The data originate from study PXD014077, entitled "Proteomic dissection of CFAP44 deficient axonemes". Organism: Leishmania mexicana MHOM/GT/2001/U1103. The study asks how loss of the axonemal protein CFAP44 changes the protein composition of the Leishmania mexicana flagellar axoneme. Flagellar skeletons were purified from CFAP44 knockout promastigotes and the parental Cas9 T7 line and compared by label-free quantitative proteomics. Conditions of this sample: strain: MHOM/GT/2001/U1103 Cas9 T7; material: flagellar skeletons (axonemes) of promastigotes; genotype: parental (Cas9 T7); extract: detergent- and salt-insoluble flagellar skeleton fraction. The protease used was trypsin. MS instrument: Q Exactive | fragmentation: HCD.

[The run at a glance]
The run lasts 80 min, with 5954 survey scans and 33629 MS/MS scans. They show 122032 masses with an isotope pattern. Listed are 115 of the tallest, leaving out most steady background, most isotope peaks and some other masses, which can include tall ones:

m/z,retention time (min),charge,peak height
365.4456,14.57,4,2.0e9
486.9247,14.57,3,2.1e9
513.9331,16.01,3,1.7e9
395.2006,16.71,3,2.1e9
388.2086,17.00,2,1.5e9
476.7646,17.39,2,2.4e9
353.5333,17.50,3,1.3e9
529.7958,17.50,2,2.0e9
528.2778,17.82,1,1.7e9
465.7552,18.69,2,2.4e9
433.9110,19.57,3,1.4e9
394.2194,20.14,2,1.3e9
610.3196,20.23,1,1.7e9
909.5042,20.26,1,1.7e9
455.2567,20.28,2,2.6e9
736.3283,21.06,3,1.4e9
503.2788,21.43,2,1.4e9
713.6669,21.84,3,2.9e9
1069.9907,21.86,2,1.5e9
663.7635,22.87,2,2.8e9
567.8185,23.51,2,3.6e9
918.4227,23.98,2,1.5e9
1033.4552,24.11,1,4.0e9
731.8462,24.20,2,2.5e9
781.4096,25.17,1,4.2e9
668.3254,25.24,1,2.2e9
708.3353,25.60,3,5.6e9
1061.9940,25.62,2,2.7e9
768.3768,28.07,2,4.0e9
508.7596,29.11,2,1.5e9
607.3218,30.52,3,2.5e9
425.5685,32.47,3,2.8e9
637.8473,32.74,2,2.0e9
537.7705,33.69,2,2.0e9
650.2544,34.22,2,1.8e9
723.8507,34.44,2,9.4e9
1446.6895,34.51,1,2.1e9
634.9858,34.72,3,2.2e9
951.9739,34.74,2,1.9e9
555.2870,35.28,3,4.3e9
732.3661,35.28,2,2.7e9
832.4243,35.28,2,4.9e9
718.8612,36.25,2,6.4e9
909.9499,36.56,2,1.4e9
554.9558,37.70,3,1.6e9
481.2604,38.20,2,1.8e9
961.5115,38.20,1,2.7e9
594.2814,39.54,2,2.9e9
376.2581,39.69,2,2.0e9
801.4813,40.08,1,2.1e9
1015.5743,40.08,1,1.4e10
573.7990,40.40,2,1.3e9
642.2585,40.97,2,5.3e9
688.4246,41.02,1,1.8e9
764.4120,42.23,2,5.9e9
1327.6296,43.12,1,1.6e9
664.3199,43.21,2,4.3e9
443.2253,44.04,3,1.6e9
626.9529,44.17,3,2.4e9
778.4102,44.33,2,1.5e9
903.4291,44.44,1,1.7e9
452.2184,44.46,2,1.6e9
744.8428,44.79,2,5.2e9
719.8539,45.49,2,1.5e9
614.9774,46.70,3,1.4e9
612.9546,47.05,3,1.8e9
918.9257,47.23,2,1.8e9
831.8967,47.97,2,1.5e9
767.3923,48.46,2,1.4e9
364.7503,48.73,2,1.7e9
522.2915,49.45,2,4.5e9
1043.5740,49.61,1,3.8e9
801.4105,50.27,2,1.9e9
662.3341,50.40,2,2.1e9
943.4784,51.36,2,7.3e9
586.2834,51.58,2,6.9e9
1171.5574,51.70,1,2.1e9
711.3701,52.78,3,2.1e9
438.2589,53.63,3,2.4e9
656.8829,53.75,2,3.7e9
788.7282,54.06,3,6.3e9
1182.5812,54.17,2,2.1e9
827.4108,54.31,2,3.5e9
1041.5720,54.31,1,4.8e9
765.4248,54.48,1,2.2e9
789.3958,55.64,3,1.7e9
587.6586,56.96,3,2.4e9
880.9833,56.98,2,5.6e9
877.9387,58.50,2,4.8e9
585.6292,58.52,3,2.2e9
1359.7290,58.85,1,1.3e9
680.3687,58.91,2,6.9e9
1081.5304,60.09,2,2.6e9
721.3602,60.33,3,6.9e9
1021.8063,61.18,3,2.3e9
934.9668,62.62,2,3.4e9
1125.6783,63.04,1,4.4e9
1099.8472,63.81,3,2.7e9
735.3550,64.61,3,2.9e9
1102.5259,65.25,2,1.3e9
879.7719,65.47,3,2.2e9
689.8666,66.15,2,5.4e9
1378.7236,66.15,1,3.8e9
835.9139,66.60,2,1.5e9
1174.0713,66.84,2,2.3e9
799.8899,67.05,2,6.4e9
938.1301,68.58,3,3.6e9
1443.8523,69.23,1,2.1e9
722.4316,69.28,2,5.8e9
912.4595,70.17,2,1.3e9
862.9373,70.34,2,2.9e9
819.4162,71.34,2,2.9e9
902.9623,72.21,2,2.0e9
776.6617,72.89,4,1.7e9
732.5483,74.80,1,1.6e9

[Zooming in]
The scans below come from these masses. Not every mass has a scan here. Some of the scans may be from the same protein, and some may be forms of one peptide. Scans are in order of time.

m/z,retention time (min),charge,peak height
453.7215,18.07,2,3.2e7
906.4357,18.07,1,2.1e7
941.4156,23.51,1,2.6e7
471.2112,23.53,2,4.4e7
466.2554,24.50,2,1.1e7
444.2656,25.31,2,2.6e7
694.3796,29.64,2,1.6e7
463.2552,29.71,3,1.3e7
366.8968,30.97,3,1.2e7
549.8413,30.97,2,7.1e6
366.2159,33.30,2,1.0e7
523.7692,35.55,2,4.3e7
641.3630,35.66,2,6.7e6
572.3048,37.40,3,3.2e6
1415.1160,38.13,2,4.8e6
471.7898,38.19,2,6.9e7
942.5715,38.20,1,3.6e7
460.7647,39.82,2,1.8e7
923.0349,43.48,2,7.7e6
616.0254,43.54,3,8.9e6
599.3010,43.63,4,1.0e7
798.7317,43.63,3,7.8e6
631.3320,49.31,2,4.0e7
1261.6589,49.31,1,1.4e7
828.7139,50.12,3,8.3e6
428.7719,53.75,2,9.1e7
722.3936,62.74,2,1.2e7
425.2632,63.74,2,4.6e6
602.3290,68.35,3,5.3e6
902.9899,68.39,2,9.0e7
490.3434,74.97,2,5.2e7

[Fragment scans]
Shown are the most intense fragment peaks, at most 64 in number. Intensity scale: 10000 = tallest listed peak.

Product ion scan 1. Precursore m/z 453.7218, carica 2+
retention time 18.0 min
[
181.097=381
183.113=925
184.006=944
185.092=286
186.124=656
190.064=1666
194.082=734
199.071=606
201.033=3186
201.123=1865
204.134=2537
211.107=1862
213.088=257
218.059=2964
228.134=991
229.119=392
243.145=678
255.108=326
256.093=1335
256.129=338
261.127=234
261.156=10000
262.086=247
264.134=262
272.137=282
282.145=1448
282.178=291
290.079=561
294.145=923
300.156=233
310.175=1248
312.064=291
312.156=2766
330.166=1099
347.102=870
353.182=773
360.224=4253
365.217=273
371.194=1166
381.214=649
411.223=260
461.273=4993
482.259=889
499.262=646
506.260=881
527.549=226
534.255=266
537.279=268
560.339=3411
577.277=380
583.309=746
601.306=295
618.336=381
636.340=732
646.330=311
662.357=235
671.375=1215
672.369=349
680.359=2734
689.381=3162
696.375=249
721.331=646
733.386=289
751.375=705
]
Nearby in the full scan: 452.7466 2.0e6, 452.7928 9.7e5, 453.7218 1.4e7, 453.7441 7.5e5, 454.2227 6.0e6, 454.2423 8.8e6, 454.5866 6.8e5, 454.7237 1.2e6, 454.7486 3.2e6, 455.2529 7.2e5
Interpreted peaks: 261.156 = y3, 461.273 = y5, 360.224 = y4, 560.339 = y6, 689.381 = y7, 218.059 = b2, 312.156 = internal-EVT-H2O, 204.134 = y2, 201.123 = internal-VT, 211.107 = internal-EV-H2O, 190.064 = a2, 671.375 = y7-H2O, 330.166 = internal-EVT, 183.113 = internal-VT-H2O, 347.102 = b3, 243.145 = y3-H2O, 186.124 = y2-H2O, 290.079 = internal-C[Carbamidomethyl]E, 229.119 = internal-EV, 262.086 = internal-C[Carbamidomethyl]E-CO
Rank 1: GC[Carbamidomethyl]EVTVGGK [0.99]
From: 40S ribosomal protein S3 (LMXM_15_0950, E9AQ94)
Probably co-isolated: RDVQFSR, charge 2, m/z 454.24; its peaks: 272.137 = b2, 499.262 = b4, 537.279 = y4, 646.330 = b5, 751.375 = y6

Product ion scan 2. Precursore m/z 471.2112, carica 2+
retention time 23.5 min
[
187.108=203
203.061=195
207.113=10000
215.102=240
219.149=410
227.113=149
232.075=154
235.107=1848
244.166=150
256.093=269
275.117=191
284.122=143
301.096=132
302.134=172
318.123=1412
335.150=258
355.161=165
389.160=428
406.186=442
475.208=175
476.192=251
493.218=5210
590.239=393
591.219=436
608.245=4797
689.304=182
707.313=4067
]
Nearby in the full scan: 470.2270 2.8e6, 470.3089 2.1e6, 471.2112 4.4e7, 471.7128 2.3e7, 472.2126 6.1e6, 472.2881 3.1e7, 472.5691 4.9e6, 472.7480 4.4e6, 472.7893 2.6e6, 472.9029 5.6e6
Interpreted peaks: 207.113 = a2, 493.218 = y4, 608.245 = y5, 707.313 = y6, 235.107 = b2, 318.123 = y2-NH3, 406.186 = y3, 591.219 = y5-NH3, 389.160 = y3-NH3, 590.239 = y5-H2O, 335.150 = y2, 476.192 = y4-NH3, 215.102 = internal-VD, 187.108 = internal-VD-CO, 689.304 = y6-H2O, 475.208 = y4-H2O, 302.134 = internal-VDS, 232.075 = internal-AC[Carbamidomethyl], 284.122 = internal-VDS-H2O
Rank 1: SFVDSAC[Carbamidomethyl]R [0.99]
From: 40S ribosomal protein S3 (LMXM_15_0950, E9AQ94)

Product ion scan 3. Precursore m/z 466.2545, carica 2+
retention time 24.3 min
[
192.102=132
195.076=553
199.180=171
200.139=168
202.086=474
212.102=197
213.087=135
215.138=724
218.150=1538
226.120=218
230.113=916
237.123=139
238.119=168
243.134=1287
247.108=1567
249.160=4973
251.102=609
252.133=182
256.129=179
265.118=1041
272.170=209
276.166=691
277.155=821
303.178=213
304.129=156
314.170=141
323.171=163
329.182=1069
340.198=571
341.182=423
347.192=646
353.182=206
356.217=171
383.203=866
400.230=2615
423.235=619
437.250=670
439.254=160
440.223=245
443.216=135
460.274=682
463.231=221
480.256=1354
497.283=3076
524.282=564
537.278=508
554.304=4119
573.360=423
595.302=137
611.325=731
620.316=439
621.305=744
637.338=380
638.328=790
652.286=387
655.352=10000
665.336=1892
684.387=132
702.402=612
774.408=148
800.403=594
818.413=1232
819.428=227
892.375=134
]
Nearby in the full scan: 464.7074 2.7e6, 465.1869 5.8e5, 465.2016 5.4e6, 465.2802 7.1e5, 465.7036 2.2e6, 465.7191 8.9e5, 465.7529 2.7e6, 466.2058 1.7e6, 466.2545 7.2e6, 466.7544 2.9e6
Interpreted peaks: 655.352 = y7, 249.160 = a2, 554.304 = y6, 497.283 = y5, 400.230 = y4, 247.108 = internal-YT-H2O, 480.256 = y5-NH3, 818.413 = y8, 265.118 = internal-YT, 383.203 = y4-NH3, 277.155 = b2, 638.328 = y7-NH3, 800.403 = y8-H2O, 537.278 = y6-NH3, 637.338 = y7-H2O, 226.120 = internal-PGA, 303.178 = y3, 353.182 = internal-TGPP, 252.133 = internal-GPP, 256.129 = internal-TGP, 238.119 = internal-TGP-H2O, 323.171 = internal-PPGA, 237.123 = internal-YT-CO
Rank 1: LYTGPPGAR [0.99]
From: Vacuolar import/degradation Vid27 C-terminal domain-containing protein (LMXM_17_0640, E9AR41)

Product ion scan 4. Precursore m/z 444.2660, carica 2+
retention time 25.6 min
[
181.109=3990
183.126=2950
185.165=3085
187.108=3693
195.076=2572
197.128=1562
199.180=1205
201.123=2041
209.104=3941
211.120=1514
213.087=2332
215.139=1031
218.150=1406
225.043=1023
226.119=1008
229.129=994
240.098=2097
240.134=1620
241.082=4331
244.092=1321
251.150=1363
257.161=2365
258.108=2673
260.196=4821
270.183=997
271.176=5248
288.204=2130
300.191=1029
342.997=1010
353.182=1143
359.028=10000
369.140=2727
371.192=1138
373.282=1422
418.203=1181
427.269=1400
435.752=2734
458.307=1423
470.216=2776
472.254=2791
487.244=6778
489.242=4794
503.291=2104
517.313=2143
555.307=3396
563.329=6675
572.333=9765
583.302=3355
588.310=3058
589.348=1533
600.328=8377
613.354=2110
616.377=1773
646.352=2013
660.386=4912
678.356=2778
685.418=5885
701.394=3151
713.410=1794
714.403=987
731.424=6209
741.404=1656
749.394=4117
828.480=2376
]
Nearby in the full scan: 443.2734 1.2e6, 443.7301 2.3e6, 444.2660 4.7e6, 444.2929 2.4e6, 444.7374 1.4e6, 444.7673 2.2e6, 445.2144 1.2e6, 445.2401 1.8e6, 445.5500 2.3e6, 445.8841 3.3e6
Interpreted peaks: 572.333 = a6, 600.328 = b6, 487.244 = b5, 731.424 = y7, 685.418 = a7, 271.176 = y2-NH3, 660.386 = y6, 583.302 = b6-NH3, 470.216 = b5-NH3, 435.752 = p-NH3++, 288.204 = y2, 713.410 = b7, 589.348 = y5, 211.120 = b2-NH3, 458.307 = y4, 714.403 = y7-NH3
Rank 1: RAAMGIIR [0.99]
From: 40S ribosomal protein S3 (LMXM_15_0950, E9AQ94)

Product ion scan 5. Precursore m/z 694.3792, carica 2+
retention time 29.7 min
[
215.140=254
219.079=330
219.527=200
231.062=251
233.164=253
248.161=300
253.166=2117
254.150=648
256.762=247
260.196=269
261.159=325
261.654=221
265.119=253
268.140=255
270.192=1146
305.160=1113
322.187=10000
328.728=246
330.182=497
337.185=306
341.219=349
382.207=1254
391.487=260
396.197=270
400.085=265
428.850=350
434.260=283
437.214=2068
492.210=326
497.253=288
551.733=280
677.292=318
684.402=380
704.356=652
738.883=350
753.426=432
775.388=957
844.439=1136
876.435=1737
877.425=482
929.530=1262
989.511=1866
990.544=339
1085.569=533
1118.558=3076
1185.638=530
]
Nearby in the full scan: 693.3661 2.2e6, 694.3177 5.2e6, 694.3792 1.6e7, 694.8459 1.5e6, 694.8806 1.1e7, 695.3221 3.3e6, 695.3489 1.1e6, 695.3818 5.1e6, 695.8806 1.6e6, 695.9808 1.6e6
Interpreted peaks: 1118.558 = y9, 253.166 = b2-NH3, 989.511 = y8, 876.435 = y7, 382.207 = b3-NH3, 270.192 = b2, 844.439 = b7, 775.388 = y6, 704.356 = y5, 1085.569 = b9, 684.402 = b6
Rank 1: IRELTAC[Carbamidomethyl]IQQR [0.99]
From: 40S ribosomal protein S3 (LMXM_15_0950, E9AQ94)

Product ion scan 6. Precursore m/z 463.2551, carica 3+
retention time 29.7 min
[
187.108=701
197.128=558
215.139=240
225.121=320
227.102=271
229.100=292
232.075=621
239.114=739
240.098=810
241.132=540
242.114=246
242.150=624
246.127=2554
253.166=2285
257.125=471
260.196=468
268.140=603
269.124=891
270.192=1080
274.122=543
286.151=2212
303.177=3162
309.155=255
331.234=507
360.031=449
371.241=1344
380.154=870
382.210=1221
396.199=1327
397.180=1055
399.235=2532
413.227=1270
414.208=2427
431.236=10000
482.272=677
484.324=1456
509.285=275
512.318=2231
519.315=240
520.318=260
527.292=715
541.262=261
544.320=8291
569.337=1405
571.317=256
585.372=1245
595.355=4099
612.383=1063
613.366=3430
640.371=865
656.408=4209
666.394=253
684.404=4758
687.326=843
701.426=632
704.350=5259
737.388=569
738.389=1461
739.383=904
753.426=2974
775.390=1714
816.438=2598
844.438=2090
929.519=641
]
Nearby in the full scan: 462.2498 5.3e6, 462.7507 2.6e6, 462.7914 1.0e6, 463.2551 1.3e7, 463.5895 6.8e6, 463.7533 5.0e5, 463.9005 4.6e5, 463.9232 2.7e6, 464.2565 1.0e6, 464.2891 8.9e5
The same neutral mass as scan 5, in a different charge state and at about the same time. Shared peaks include scan 5's b2, b6, b7, y5 and y6.
Interpreted peaks: 431.236 = y3, 544.320 = y4, 704.350 = y5, 684.404 = b6, 656.408 = a6, 595.355 = b5-H2O, 613.366 = b5, 303.177 = y2, 816.438 = a7, 246.127 = internal-C[Carbamidomethyl]I-CO, 399.235 = b3, 414.208 = y3-NH3, 253.166 = b2-NH3, 512.318 = b4, 286.151 = y2-NH3, 844.438 = b7, 775.390 = y6, 484.324 = a4, 371.241 = a3, 413.227 = y3-H2O, 585.372 = a5, 382.210 = b3-NH3, 270.192 = b2, 687.326 = y5-NH3, 527.292 = y4-NH3, 242.150 = internal-IQ, 232.075 = internal-AC[Carbamidomethyl], 197.128 = internal-LT-H2O, 274.122 = internal-C[Carbamidomethyl]I, 257.125 = internal-QQ, 666.394 = b6-H2O, 215.139 = internal-LT
Rank 1: IRELTAC[Carbamidomethyl]IQQR [0.99]
From: 40S ribosomal protein S3 (LMXM_15_0950, E9AQ94)

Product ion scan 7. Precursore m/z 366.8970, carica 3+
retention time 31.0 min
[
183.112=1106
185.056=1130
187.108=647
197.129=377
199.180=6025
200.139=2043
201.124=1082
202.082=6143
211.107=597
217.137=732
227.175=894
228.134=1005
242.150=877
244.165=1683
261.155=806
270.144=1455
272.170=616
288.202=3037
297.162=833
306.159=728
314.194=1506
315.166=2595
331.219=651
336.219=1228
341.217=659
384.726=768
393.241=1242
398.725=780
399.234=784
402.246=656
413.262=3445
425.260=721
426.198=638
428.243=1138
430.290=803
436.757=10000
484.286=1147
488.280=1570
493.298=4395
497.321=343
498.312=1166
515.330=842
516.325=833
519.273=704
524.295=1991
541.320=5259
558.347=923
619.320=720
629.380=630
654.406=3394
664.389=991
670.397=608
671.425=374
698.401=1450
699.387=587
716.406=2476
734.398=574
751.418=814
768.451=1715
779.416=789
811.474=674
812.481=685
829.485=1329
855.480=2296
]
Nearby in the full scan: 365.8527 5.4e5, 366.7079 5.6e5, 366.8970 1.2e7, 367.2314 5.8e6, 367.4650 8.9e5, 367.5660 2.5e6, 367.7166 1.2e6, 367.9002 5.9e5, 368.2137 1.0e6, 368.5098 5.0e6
Interpreted peaks: 436.757 = y7++, 202.082 = internal-SN, 199.180 = a2, 541.320 = y4-NH3, 493.298 = y8++, 413.262 = y3-NH3, 654.406 = y5-NH3, 315.166 = internal-LSN, 855.480 = y7-NH3, 200.139 = internal-NL-CO, 314.194 = y2-NH3, 393.241 = y6++, 336.219 = y5++, 183.112 = internal-LS-H2O, 201.124 = internal-LS, 228.134 = internal-NL, 558.347 = y4, 227.175 = b2, 242.150 = internal-LQ, 430.290 = y3, 384.726 = y6-NH3++, 341.217 = internal-LQV, 331.219 = y2, 671.425 = y5, 497.321 = internal-LQVR
Rank 1: LLSNLQVRR [0.99]
From: 40S ribosomal protein S3 (LMXM_15_0950, E9AQ94)

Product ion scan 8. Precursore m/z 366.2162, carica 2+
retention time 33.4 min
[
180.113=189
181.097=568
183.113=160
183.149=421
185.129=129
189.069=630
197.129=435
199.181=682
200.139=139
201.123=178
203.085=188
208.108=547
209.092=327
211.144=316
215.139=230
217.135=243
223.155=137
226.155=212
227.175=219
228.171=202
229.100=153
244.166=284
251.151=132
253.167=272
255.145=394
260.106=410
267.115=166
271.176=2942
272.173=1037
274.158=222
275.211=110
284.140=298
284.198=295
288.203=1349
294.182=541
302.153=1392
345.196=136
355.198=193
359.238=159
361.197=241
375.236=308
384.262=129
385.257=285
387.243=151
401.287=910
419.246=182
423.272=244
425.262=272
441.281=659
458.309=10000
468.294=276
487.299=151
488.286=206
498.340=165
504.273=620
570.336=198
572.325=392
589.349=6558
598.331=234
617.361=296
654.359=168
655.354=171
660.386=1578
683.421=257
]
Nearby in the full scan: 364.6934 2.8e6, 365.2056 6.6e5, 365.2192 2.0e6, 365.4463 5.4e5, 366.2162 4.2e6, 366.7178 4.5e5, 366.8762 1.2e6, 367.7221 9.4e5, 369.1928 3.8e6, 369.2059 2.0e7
Compared with scan 4, the neutral mass is about 156.10 Da lighter. Shared peaks include scan 4's y2, y4, y5 and y6.
Interpreted peaks: 458.309 = y4, 589.349 = y5, 271.176 = y2-NH3, 660.386 = y6, 302.153 = internal-MGI, 288.203 = y2, 401.287 = y3, 199.181 = internal-II-CO, 441.281 = y4-NH3, 189.069 = internal-MG, 260.106 = internal-AMG, 572.325 = y5-NH3, 284.198 = internal-GII, 227.175 = internal-II, 203.085 = internal-AM, 384.262 = y3-NH3
Rank 1: AAMGIIR [0.99]
From: 40S ribosomal protein S3 (LMXM_15_0950, E9AQ94)

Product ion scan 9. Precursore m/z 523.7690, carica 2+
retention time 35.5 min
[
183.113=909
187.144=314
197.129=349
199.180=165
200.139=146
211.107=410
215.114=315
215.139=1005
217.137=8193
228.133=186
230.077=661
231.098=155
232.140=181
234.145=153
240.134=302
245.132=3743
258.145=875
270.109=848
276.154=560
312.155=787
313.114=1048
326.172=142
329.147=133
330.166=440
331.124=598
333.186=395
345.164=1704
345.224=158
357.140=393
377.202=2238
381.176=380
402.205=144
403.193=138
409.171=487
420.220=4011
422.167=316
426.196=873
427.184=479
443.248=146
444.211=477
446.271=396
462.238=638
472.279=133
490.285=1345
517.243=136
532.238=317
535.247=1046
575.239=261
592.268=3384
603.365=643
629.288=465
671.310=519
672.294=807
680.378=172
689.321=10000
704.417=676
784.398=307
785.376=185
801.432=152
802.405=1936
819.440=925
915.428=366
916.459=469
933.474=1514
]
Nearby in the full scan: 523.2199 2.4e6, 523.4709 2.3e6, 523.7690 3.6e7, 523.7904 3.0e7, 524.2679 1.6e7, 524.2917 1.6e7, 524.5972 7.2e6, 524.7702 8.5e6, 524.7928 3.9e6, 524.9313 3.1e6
Interpreted peaks: 689.321 = y7, 217.137 = a2, 420.220 = y4, 245.132 = b2, 592.268 = y6, 802.405 = y8, 345.164 = y7++, 535.247 = y5, 270.109 = internal-PGD, 672.294 = y7-NH3, 671.310 = y7-H2O, 333.186 = y3, 357.140 = internal-PGDS, 915.428 = y9-H2O, 215.114 = y2-NH3, 784.398 = y8-H2O, 575.239 = y6-NH3, 785.376 = y8-NH3, 232.140 = y2, 402.205 = y4-H2O, 403.193 = y4-NH3
Rank 1: IMLPGDSTGR [0.99]
From: 40S ribosomal protein S3 (LMXM_15_0950, E9AQ94)
Probably co-isolated: INDTLLTEK, charge 2, m/z 523.79; its peaks: 228.133 = b2, 276.154 = y2, 377.202 = y3, 444.211 = b4, 490.285 = y4, 704.417 = y6, 819.440 = y7

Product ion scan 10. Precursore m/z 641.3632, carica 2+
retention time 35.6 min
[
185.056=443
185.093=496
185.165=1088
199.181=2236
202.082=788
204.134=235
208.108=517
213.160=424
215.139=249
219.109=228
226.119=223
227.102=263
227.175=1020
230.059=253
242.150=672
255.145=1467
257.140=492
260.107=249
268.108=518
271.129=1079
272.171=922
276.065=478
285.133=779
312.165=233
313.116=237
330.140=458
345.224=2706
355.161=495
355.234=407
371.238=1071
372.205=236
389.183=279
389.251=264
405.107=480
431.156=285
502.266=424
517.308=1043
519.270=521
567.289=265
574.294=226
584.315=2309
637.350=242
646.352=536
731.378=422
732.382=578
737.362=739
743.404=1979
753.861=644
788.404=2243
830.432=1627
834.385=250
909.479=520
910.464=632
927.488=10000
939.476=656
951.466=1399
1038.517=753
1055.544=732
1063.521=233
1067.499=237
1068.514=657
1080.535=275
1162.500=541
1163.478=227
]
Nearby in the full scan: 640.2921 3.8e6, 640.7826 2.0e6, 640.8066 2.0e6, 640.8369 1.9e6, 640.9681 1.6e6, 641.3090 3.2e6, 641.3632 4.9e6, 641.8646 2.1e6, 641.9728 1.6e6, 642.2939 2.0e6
Interpreted peaks: 927.488 = y8, 199.181 = a2, 743.404 = y6, 830.432 = y7, 371.238 = y3-H2O, 517.308 = y4, 227.175 = b2, 1038.517 = y9-NH3, 1055.544 = y9, 242.150 = internal-LQ, 910.464 = y8-NH3, 646.352 = y5, 519.270 = y9-H2O++, 909.479 = y8-H2O, 185.093 = internal-PS, 355.161 = internal-PEQ, 355.234 = b3, 389.251 = y3, 227.102 = internal-PE, 215.139 = internal-TL, 372.205 = y6++, 226.119 = internal-QP
Rank 1: ILQPSPEQTLR [0.99]
From: Vacuolar import/degradation Vid27 C-terminal domain-containing protein (LMXM_17_0640, E9AR41)

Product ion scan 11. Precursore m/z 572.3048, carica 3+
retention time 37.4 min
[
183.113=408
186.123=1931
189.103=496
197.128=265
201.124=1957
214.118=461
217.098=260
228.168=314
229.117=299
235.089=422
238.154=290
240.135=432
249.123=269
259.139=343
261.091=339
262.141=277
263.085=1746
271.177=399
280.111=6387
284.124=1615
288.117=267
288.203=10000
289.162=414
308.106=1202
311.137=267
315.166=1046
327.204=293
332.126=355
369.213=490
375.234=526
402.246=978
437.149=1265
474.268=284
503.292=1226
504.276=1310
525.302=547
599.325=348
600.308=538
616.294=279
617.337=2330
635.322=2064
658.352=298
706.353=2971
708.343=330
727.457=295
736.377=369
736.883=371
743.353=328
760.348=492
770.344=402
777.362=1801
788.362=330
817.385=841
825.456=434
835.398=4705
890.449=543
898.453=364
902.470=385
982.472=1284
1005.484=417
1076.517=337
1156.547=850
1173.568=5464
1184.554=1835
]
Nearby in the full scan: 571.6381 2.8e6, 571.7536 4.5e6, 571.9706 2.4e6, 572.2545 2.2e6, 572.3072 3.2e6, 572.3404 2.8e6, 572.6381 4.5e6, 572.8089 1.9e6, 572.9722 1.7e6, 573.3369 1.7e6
Interpreted peaks: 1173.568 = y10, 617.337 = y5, 201.124 = b2, 777.362 = y6, 284.124 = internal-PAD, 503.292 = y4, 315.166 = b3, 402.246 = y3, 1156.547 = y10-NH3, 525.302 = b5-NH3, 890.449 = y7, 600.308 = y5-NH3, 760.348 = y6-NH3, 825.456 = b8, 1005.484 = y8, 289.162 = y2, 183.113 = b2-H2O, 599.325 = y5-H2O, 1076.517 = y9
Rank 1: TVNVKPADLC[Carbamidomethyl]NTLNR [0.99]
From: RNA polymerase-like protein (LMXM_31_1280, E9B2Q3)

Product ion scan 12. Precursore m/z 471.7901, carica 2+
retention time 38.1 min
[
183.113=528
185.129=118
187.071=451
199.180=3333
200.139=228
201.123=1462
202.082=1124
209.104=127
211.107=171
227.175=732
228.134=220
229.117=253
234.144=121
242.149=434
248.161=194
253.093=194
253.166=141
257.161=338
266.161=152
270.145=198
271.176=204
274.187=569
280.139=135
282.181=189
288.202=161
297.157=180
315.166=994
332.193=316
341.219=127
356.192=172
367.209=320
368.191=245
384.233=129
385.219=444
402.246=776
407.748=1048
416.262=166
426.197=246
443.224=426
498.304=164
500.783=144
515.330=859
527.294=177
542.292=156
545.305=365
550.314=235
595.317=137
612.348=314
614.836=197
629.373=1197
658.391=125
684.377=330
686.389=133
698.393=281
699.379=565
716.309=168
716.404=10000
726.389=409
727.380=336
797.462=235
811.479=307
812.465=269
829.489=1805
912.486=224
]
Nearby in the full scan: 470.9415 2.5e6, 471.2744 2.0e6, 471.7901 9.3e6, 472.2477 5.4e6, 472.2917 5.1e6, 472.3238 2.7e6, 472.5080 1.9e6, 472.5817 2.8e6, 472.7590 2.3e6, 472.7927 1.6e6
Relative to scan 7, the neutral mass is about 156.10 Da lighter. Shared peaks include that scan's b2. Shifted by that mass: scan 7's y3 to 274.187 (y2 here), y4 to 402.246 (y3 here), y5 to 515.330 (y4 here).
Interpreted peaks: 716.404 = y6, 199.180 = a2, 829.489 = y7, 201.123 = internal-LS, 629.373 = y5, 202.082 = internal-SN, 315.166 = internal-LSN, 515.330 = y4, 402.246 = y3, 227.175 = b2, 274.187 = y2, 699.379 = y6-NH3, 183.113 = internal-LS-H2O, 385.219 = y3-NH3, 242.149 = internal-LQ, 443.224 = internal-SNLQ, 257.161 = y2-NH3, 612.348 = y5-NH3, 811.479 = y7-H2O, 698.393 = y6-H2O, 812.465 = y7-NH3, 200.139 = internal-NL-CO, 228.134 = internal-NL, 297.157 = internal-LSN-H2O, 356.192 = internal-NLQ, 498.304 = y4-NH3, 384.233 = y3-H2O, 341.219 = internal-LQV
Rank 1: LLSNLQVR [0.99]
From: 40S ribosomal protein S3 (LMXM_15_0950, E9AQ94)

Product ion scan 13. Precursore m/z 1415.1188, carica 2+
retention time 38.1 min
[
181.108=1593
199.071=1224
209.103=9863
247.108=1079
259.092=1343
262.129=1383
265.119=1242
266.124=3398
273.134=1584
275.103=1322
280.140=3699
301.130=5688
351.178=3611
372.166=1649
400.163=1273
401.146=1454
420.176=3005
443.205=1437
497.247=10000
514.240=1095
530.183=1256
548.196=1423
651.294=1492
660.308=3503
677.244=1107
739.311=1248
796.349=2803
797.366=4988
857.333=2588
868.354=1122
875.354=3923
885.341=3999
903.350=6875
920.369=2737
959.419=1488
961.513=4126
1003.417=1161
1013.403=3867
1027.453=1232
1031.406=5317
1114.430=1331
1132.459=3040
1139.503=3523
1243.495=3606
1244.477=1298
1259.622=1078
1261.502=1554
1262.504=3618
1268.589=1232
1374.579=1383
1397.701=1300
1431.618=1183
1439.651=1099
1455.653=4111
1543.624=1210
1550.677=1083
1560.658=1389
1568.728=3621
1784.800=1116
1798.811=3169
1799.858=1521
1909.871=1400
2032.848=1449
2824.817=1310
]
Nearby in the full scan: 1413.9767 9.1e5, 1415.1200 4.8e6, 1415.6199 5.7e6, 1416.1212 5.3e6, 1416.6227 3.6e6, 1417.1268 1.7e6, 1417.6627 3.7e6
Interpreted peaks: none made
Rank 1: no reliable match

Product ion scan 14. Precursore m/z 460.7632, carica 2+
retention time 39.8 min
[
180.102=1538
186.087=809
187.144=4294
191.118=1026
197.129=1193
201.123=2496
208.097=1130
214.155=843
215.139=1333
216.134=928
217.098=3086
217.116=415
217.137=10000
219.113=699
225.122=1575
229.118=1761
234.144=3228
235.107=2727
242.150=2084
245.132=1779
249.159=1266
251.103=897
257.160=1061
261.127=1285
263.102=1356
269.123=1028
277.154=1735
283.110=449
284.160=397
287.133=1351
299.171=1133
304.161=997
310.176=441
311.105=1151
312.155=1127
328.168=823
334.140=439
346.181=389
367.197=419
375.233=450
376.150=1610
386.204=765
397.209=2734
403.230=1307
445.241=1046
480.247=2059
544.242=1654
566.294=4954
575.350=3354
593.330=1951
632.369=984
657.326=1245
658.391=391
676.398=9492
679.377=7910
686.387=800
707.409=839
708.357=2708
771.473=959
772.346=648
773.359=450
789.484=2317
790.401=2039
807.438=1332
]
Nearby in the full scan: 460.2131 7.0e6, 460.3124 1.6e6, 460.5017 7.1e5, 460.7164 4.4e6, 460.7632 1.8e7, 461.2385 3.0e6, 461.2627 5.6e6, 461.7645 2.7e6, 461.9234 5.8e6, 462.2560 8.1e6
Interpreted peaks: 679.377 = y5, 566.294 = y4, 242.150 = b2, 225.122 = b2-NH3, 287.133 = y2-NH3, 807.438 = y6, 403.230 = y3, 304.161 = y2, 214.155 = a2, 386.204 = y3-NH3
Rank 1: LQLYVER [0.98]
From: 40S ribosomal protein S3 (LMXM_15_0950, E9AQ94)

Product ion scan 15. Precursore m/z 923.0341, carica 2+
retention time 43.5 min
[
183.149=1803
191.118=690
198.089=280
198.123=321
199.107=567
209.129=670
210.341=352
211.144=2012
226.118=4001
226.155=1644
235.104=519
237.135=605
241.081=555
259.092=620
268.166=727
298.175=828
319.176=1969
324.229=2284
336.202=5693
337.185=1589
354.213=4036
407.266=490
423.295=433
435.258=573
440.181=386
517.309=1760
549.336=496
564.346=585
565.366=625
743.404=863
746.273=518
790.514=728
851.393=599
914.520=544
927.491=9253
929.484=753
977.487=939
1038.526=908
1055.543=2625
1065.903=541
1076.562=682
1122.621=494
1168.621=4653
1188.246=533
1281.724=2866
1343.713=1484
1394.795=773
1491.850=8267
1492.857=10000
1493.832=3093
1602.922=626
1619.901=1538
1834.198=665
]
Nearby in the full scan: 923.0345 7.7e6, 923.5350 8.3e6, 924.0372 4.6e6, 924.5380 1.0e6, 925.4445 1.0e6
Relative to scan 10, this peptide measures about 563.34 Da heavier. Shared peaks include that scan's y4, y6, y8 and y9. Shifted by that mass: that scan's b2 to 790.514 (b7 here).
Interpreted peaks: 1492.857 = y13 iso1, 927.491 = y8, 1491.850 = y13, 336.202 = b3-H2O, 1168.621 = y10, 354.213 = b3, 226.118 = internal-PQ, 1281.724 = y11, 1055.543 = y9, 324.229 = internal-PII, 211.144 = internal-PI, 183.149 = internal-PI-CO, 517.309 = y4, 226.155 = b2, 337.185 = b3-NH3, 1619.901 = y14, 1038.526 = y9-NH3, 743.404 = y6, 1394.795 = y12, 790.514 = b7, 209.129 = b2-NH3, 565.366 = internal-PIILQ, 564.346 = b5, 914.520 = p-NH3++, 549.336 = internal-PQPII, 198.123 = internal-PQ-CO
Rank 1: KPQPIILQPSPEQTLR [0.80]; else PKQPIILQPSPEQTLR [0.15]
The peaks leave doubt about the order of one residue pair.
From: Vacuolar import/degradation Vid27 C-terminal domain-containing protein (LMXM_17_0640, E9AR41), if the peptide is right

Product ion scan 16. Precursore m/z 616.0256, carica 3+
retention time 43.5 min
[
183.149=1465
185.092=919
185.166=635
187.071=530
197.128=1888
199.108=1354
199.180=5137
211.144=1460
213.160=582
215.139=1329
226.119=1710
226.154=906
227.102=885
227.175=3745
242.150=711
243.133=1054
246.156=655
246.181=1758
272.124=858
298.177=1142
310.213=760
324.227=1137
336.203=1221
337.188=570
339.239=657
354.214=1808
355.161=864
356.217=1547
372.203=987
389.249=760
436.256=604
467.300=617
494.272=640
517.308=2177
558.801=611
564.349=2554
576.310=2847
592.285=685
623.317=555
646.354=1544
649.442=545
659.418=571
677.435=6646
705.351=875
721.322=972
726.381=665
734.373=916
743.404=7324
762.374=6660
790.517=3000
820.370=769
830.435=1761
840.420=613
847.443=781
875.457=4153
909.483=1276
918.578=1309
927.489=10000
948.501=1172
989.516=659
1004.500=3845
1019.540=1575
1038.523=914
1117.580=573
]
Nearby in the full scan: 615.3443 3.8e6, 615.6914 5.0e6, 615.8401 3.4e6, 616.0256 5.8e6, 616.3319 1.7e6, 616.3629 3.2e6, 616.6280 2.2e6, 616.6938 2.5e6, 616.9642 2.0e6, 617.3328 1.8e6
Interpreted peaks: 927.489 = y8, 743.404 = y6, 677.435 = b6, 199.180 = internal-II-CO, 227.175 = internal-II, 790.517 = b7, 576.310 = y10-NH3++, 564.349 = b5, 517.308 = y4, 197.128 = internal-TL-H2O, 354.214 = b3, 830.435 = y7, 226.119 = internal-PQ, 646.354 = y5, 183.149 = internal-PI-CO, 211.144 = internal-PI, 199.108 = internal-PE-CO, 215.139 = internal-TL, 918.578 = b8, 909.483 = y8-H2O, 336.203 = b3-H2O, 324.227 = internal-PII, 372.203 = y6++, 185.092 = internal-PS, 1038.523 = y9-NH3, 226.154 = b2, 227.102 = internal-PE, 355.161 = internal-PEQ, 389.249 = y3, 242.150 = internal-LQ, 726.381 = y6-NH3, 436.256 = internal-PQPI, 659.418 = b6-H2O, 337.188 = b3-NH3, 649.442 = a6
Rank 1: KPQPIILQPSPEQTLR selected as M+1 [0.99]
From: Vacuolar import/degradation Vid27 C-terminal domain-containing protein (LMXM_17_0640, E9AR41)

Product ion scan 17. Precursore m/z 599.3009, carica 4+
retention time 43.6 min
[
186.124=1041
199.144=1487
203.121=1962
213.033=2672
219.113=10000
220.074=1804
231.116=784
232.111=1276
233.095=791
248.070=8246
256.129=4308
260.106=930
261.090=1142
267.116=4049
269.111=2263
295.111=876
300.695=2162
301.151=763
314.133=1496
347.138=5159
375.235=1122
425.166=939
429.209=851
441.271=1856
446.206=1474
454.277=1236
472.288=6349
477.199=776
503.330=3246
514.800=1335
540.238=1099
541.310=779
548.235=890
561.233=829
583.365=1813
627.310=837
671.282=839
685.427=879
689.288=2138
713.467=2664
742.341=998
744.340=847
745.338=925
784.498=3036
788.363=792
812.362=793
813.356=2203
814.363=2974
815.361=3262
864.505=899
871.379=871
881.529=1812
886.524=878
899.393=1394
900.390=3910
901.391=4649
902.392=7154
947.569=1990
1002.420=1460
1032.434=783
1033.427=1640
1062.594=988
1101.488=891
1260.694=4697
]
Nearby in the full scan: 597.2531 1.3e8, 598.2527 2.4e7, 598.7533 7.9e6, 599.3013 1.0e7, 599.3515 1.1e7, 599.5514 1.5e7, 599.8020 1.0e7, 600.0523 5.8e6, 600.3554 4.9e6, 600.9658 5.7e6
Interpreted peaks: 248.070 = b2, 347.138 = b3, 1260.694 = y11, 503.330 = y4, 784.498 = y7, 713.467 = y6, 300.695 = y5++, 947.569 = y8, 220.074 = a2, 314.133 = internal-PTD, 446.206 = b4, 454.277 = internal-PSLR, 1062.594 = y9, 548.235 = internal-PTDYA, 429.209 = internal-DGKQ, 477.199 = internal-PTDY, 301.151 = internal-DGK
Rank 1: SC[Carbamidomethyl]VVMEDGKQPTDYALPSLRK [0.99]
From: Vacuolar import/degradation Vid27 C-terminal domain-containing protein (LMXM_17_0640, E9AR41)

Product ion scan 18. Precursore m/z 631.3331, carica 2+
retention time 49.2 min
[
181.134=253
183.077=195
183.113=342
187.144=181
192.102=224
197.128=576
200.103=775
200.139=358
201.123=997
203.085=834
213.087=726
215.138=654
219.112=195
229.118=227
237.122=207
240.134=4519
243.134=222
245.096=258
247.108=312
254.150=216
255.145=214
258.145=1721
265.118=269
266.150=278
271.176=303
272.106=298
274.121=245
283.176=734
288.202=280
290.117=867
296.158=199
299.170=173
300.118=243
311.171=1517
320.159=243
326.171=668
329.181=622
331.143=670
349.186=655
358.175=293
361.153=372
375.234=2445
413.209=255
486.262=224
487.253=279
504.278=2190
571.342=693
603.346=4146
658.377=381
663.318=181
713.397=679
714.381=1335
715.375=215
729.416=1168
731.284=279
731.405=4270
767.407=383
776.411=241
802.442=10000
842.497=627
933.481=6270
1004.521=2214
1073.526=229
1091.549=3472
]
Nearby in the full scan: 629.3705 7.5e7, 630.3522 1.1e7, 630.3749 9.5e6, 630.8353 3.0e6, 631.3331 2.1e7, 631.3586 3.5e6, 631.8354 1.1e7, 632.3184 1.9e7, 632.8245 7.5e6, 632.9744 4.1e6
Interpreted peaks: 802.442 = y7, 933.481 = y8, 240.134 = b3-H2O, 731.405 = y6, 603.346 = y5, 1091.549 = y10, 375.234 = y3, 1004.521 = y9, 504.278 = y4, 258.145 = b3, 311.171 = b4-H2O, 714.381 = y6-NH3, 201.123 = internal-LS, 290.117 = internal-SAM, 203.085 = internal-AM, 200.103 = internal-AQ, 713.397 = y6-H2O, 331.143 = internal-MAQ, 329.181 = b4, 361.153 = internal-SAMA, 183.113 = internal-LS-H2O, 271.176 = y2-NH3, 272.106 = internal-SAM-H2O, 288.202 = y2, 487.253 = y4-NH3, 274.121 = internal-AMA, 229.118 = internal-VE, 486.262 = y4-H2O, 299.170 = internal-AQV
Rank 1: GLSAMAQVESLR [0.99]
From: 40S ribosomal protein S3 (LMXM_15_0950, E9AQ94)

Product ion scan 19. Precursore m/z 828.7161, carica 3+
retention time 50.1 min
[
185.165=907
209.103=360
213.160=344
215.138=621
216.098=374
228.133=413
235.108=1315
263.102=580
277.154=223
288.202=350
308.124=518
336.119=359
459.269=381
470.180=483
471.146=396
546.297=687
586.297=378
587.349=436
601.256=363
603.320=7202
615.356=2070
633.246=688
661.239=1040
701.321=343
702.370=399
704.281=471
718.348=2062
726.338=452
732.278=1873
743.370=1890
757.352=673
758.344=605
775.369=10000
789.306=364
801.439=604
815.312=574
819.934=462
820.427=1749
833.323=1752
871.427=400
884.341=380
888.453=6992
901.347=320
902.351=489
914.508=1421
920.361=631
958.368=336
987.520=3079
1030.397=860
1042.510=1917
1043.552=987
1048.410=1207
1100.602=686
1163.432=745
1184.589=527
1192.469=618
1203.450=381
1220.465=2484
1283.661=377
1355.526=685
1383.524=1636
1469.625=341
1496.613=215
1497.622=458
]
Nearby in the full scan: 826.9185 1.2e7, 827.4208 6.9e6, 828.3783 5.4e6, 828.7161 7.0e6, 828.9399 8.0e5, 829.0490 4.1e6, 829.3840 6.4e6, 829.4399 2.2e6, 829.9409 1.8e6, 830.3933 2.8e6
Interpreted peaks: 775.369 = y8, 603.320 = y6, 888.453 = y9, 987.520 = y10, 1220.465 = b11, 718.348 = y7, 732.278 = b6, 833.323 = b7, 1383.524 = b12, 235.108 = a2, 1048.410 = b9, 661.239 = b5, 185.165 = internal-LV-CO, 1030.397 = b9-H2O, 1163.432 = b10, 633.246 = a5, 546.297 = y5, 1100.602 = y11, 1355.526 = a12, 757.352 = y8-H2O, 920.361 = b8, 1192.469 = a11, 758.344 = y8-NH3, 263.102 = b2, 815.312 = b7-H2O, 902.351 = b8-H2O, 470.180 = internal-TC[Carbamidomethyl]HA, 704.281 = a6, 1497.622 = b13 iso1, 228.133 = internal-NI, 871.427 = y9-NH3, 459.269 = y4, 1203.450 = b11-NH3, 586.297 = y6-NH3, 216.098 = internal-SQ, 209.103 = internal-HA, 336.119 = internal-N[Deamidated]GY, 288.202 = y2, 213.160 = internal-LV, 701.321 = y7-NH3, 277.154 = internal-YL, 1496.613 = b13
Rank 1: DFTC[Carbamidomethyl]HATSQN[Deamidated]GYLVIGDGSGNIR selected as M+1 [0.90]
From: Vacuolar import/degradation Vid27 C-terminal domain-containing protein (LMXM_17_0640, E9AR41)

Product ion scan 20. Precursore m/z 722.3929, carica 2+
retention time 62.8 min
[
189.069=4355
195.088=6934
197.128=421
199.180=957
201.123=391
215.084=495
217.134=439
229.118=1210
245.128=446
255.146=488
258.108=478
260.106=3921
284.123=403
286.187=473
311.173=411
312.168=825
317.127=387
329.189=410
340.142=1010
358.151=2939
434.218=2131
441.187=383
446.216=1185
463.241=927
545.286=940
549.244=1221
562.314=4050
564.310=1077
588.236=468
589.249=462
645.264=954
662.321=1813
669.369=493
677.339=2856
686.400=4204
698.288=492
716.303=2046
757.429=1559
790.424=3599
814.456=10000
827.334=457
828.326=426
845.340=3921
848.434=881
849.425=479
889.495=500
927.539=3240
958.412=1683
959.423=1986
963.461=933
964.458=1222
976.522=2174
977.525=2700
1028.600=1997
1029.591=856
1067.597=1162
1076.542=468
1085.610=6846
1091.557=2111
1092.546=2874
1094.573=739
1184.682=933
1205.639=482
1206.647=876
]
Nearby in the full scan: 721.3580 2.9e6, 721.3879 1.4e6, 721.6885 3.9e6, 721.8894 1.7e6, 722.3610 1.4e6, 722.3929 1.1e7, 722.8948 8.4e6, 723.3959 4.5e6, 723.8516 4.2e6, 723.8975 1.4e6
Interpreted peaks: 814.456 = y8, 1085.610 = y11, 189.069 = b2, 686.400 = y6, 260.106 = b3, 927.539 = y9, 1028.600 = y10, 757.429 = y7, 1067.597 = y11-H2O, 1184.682 = y12, 312.168 = y3-NH3, 669.369 = y6-NH3, 255.146 = y2-NH3, 329.189 = y3
Rank 1: GMAVGTIGAPFLGPR [0.99]
From: RNA polymerase-like protein (LMXM_31_1280, E9B2Q3)
Probably co-isolated: GHYTEGAELIDSVLDVC[Carbamidomethyl]RK, charge 3, m/z 721.36; its peaks: 195.088 = b2, 358.151 = b3, 463.241 = y3, 562.314 = y4, 645.264 = b6, 677.339 = y5, 716.303 = b7, 790.424 = y6, 845.340 = b8, 889.495 = y7, 976.522 = y8, 1091.557 = y9

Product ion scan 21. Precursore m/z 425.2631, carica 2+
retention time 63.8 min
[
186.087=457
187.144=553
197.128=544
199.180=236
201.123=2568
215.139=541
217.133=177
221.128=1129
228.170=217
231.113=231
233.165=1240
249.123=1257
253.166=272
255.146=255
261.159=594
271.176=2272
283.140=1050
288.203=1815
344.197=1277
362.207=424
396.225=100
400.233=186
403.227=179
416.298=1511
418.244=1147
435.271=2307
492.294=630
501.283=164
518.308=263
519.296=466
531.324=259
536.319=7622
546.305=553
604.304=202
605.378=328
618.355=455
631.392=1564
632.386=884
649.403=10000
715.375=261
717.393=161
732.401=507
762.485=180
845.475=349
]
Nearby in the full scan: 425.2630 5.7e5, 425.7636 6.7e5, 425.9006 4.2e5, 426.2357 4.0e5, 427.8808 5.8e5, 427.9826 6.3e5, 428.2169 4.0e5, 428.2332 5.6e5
Interpreted peaks: 649.403 = y5, 536.319 = y4, 201.123 = b2, 435.271 = y3, 271.176 = y2-NH3, 288.203 = y2, 631.392 = y5-H2O, 344.197 = internal-LTF-H2O, 249.123 = internal-TF, 233.165 = internal-FL-CO, 418.244 = y3-NH3, 221.128 = internal-TF-CO, 261.159 = internal-FL, 187.144 = internal-LT-CO, 197.128 = internal-LT-H2O, 215.139 = internal-LT, 519.296 = y4-NH3, 362.207 = internal-LTF, 518.308 = y4-H2O, 231.113 = internal-TF-H2O, 762.485 = y6
Rank 1: SLLTFLR [0.99]
From: RNA polymerase-like protein (LMXM_31_1280, E9B2Q3)
Probably co-isolated: FPGQLNSDLRK, charge 3, m/z 425.57; its peaks: 416.298 = y3, 531.324 = y4, 618.355 = y5, 732.401 = y6

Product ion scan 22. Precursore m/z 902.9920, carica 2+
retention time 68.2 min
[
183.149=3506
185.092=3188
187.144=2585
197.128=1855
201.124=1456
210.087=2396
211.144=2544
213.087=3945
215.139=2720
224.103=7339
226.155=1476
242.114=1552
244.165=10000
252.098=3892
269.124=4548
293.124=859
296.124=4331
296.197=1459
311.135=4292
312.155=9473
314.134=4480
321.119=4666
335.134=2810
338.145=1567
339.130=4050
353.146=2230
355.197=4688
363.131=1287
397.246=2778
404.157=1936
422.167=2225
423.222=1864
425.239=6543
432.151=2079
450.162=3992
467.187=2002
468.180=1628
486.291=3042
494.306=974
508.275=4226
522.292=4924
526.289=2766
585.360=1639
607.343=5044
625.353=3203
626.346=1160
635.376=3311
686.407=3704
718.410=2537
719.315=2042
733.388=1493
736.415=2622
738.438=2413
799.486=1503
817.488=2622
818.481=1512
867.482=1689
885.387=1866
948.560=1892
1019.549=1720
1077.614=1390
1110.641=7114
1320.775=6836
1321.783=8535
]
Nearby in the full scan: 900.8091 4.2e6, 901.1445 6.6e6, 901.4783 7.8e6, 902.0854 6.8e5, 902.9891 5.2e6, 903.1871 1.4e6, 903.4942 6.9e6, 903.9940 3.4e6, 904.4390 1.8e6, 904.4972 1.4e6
Interpreted peaks: 244.165 = y2, 312.155 = internal-PDV, 1321.783 = y12 iso1, 224.103 = internal-GPS-H2O, 1110.641 = y10, 1320.775 = y12, 425.239 = internal-LPDV, 522.292 = internal-PLPDV, 355.197 = y3-H2O, 269.124 = b3, 314.134 = internal-PSE, 296.124 = internal-PSE-H2O, 339.130 = b4-NH3, 252.098 = b3-NH3, 686.407 = y6, 635.376 = internal-PLPDVI, 625.353 = internal-PDVITV, 486.291 = y4, 526.289 = internal-PDVIT, 467.187 = b5-H2O, 423.222 = internal-PLPD, 585.360 = y5, 338.145 = b4-H2O, 242.114 = internal-GPS, 799.486 = y7, 226.155 = y2-H2O
Rank 1: NGPSEPLPDVITVIEPK [0.99]
From: 40S ribosomal protein S3 (LMXM_15_0950, E9AQ94)

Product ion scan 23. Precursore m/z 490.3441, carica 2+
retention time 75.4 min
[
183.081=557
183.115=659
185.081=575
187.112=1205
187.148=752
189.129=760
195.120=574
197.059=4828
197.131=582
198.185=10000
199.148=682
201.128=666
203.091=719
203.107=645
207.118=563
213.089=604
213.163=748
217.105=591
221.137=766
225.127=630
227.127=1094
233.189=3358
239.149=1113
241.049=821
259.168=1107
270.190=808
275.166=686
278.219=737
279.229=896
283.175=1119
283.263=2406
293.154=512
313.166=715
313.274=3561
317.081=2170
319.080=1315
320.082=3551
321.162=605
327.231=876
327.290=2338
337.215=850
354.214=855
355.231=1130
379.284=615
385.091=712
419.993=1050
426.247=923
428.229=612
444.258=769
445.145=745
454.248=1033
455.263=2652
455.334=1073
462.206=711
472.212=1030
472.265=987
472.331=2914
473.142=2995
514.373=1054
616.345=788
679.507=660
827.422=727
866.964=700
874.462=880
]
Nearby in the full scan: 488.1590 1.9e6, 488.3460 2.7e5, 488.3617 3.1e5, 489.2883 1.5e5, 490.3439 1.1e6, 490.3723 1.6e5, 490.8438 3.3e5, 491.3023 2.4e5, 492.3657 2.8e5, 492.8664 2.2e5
Interpreted peaks: none made
Rank 1: unknown

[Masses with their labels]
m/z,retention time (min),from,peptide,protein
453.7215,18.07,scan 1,GC[Carbamidomethyl]EVTVGGK,40S ribosomal protein S3 (E9AQ94)
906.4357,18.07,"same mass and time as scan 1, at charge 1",GC[Carbamidomethyl]EVTVGGK,40S ribosomal protein S3 (E9AQ94)
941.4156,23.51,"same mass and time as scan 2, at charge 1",SFVDSAC[Carbamidomethyl]R,40S ribosomal protein S3 (E9AQ94)
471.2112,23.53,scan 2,SFVDSAC[Carbamidomethyl]R,40S ribosomal protein S3 (E9AQ94)
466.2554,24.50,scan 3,LYTGPPGAR,Vacuolar import/degradation Vid27 C-terminal domain-containing protein (E9AR41)
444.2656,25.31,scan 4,RAAMGIIR,40S ribosomal protein S3 (E9AQ94)
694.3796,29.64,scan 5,IRELTAC[Carbamidomethyl]IQQR,40S ribosomal protein S3 (E9AQ94)
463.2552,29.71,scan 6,IRELTAC[Carbamidomethyl]IQQR,40S ribosomal protein S3 (E9AQ94)
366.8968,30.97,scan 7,LLSNLQVRR,40S ribosomal protein S3 (E9AQ94)
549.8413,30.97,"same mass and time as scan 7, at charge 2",LLSNLQVRR,40S ribosomal protein S3 (E9AQ94)
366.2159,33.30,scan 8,AAMGIIR,40S ribosomal protein S3 (E9AQ94)
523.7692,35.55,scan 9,IMLPGDSTGR,40S ribosomal protein S3 (E9AQ94)
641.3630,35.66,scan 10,ILQPSPEQTLR,Vacuolar import/degradation Vid27 C-terminal domain-containing protein (E9AR41)
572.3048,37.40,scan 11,TVNVKPADLC[Carbamidomethyl]NTLNR,RNA polymerase-like protein (E9B2Q3)
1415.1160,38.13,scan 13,unlabelled,-
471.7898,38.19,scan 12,LLSNLQVR,40S ribosomal protein S3 (E9AQ94)
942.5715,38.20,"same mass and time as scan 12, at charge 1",LLSNLQVR,40S ribosomal protein S3 (E9AQ94)
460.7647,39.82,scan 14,LQLYVER,40S ribosomal protein S3 (E9AQ94)
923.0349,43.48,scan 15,KPQPIILQPSPEQTLR (uncertain),"Vacuolar import/degradation Vid27 C-terminal domain-containing protein (E9AR41), if the peptide is right"
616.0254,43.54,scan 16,KPQPIILQPSPEQTLR selected as M+1,Vacuolar import/degradation Vid27 C-terminal domain-containing protein (E9AR41)
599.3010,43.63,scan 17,SC[Carbamidomethyl]VVMEDGKQPTDYALPSLRK,Vacuolar import/degradation Vid27 C-terminal domain-containing protein (E9AR41)
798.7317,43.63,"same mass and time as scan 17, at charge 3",SC[Carbamidomethyl]VVMEDGKQPTDYALPSLRK,Vacuolar import/degradation Vid27 C-terminal domain-containing protein (E9AR41)
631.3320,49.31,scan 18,GLSAMAQVESLR,40S ribosomal protein S3 (E9AQ94)
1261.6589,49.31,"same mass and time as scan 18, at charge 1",GLSAMAQVESLR,40S ribosomal protein S3 (E9AQ94)
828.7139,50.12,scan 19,DFTC[Carbamidomethyl]HATSQN[Deamidated]GYLVIGDGSGNIR selected as M+1,Vacuolar import/degradation Vid27 C-terminal domain-containing protein (E9AR41)
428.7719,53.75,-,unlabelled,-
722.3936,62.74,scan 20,GMAVGTIGAPFLGPR,RNA polymerase-like protein (E9B2Q3)
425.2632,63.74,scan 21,SLLTFLR,RNA polymerase-like protein (E9B2Q3)
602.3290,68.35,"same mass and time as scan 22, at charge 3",NGPSEPLPDVITVIEPK,40S ribosomal protein S3 (E9AQ94)
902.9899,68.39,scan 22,NGPSEPLPDVITVIEPK,40S ribosomal protein S3 (E9AQ94)
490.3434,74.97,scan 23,unlabelled,-

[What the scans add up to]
- Scans 1, 2, 4, 5, 6, 7, 8, 9, 12, 14, 18 and 22: 11 peptides of 40S ribosomal protein S3 (LMXM_15_0950, E9AQ94). These scans cover residues 65-75, 83-89, 94-105, 108-123, 132-140, 165-172 and 187-213 of its 219 residues.
- Scans 3, 10, 16, 17 and 19: 5 peptides of Vacuolar import/degradation Vid27 C-terminal domain-containing protein (LMXM_17_0640, E9AR41). These scans cover residues 321-373 and 440-455 of its 557 residues. Scan 15 may belong here too.
- Scans 11, 20 and 21: 3 peptides of RNA polymerase-like protein (LMXM_31_1280, E9B2Q3). These scans cover residues 10-31 and 181-195 of its 199 residues.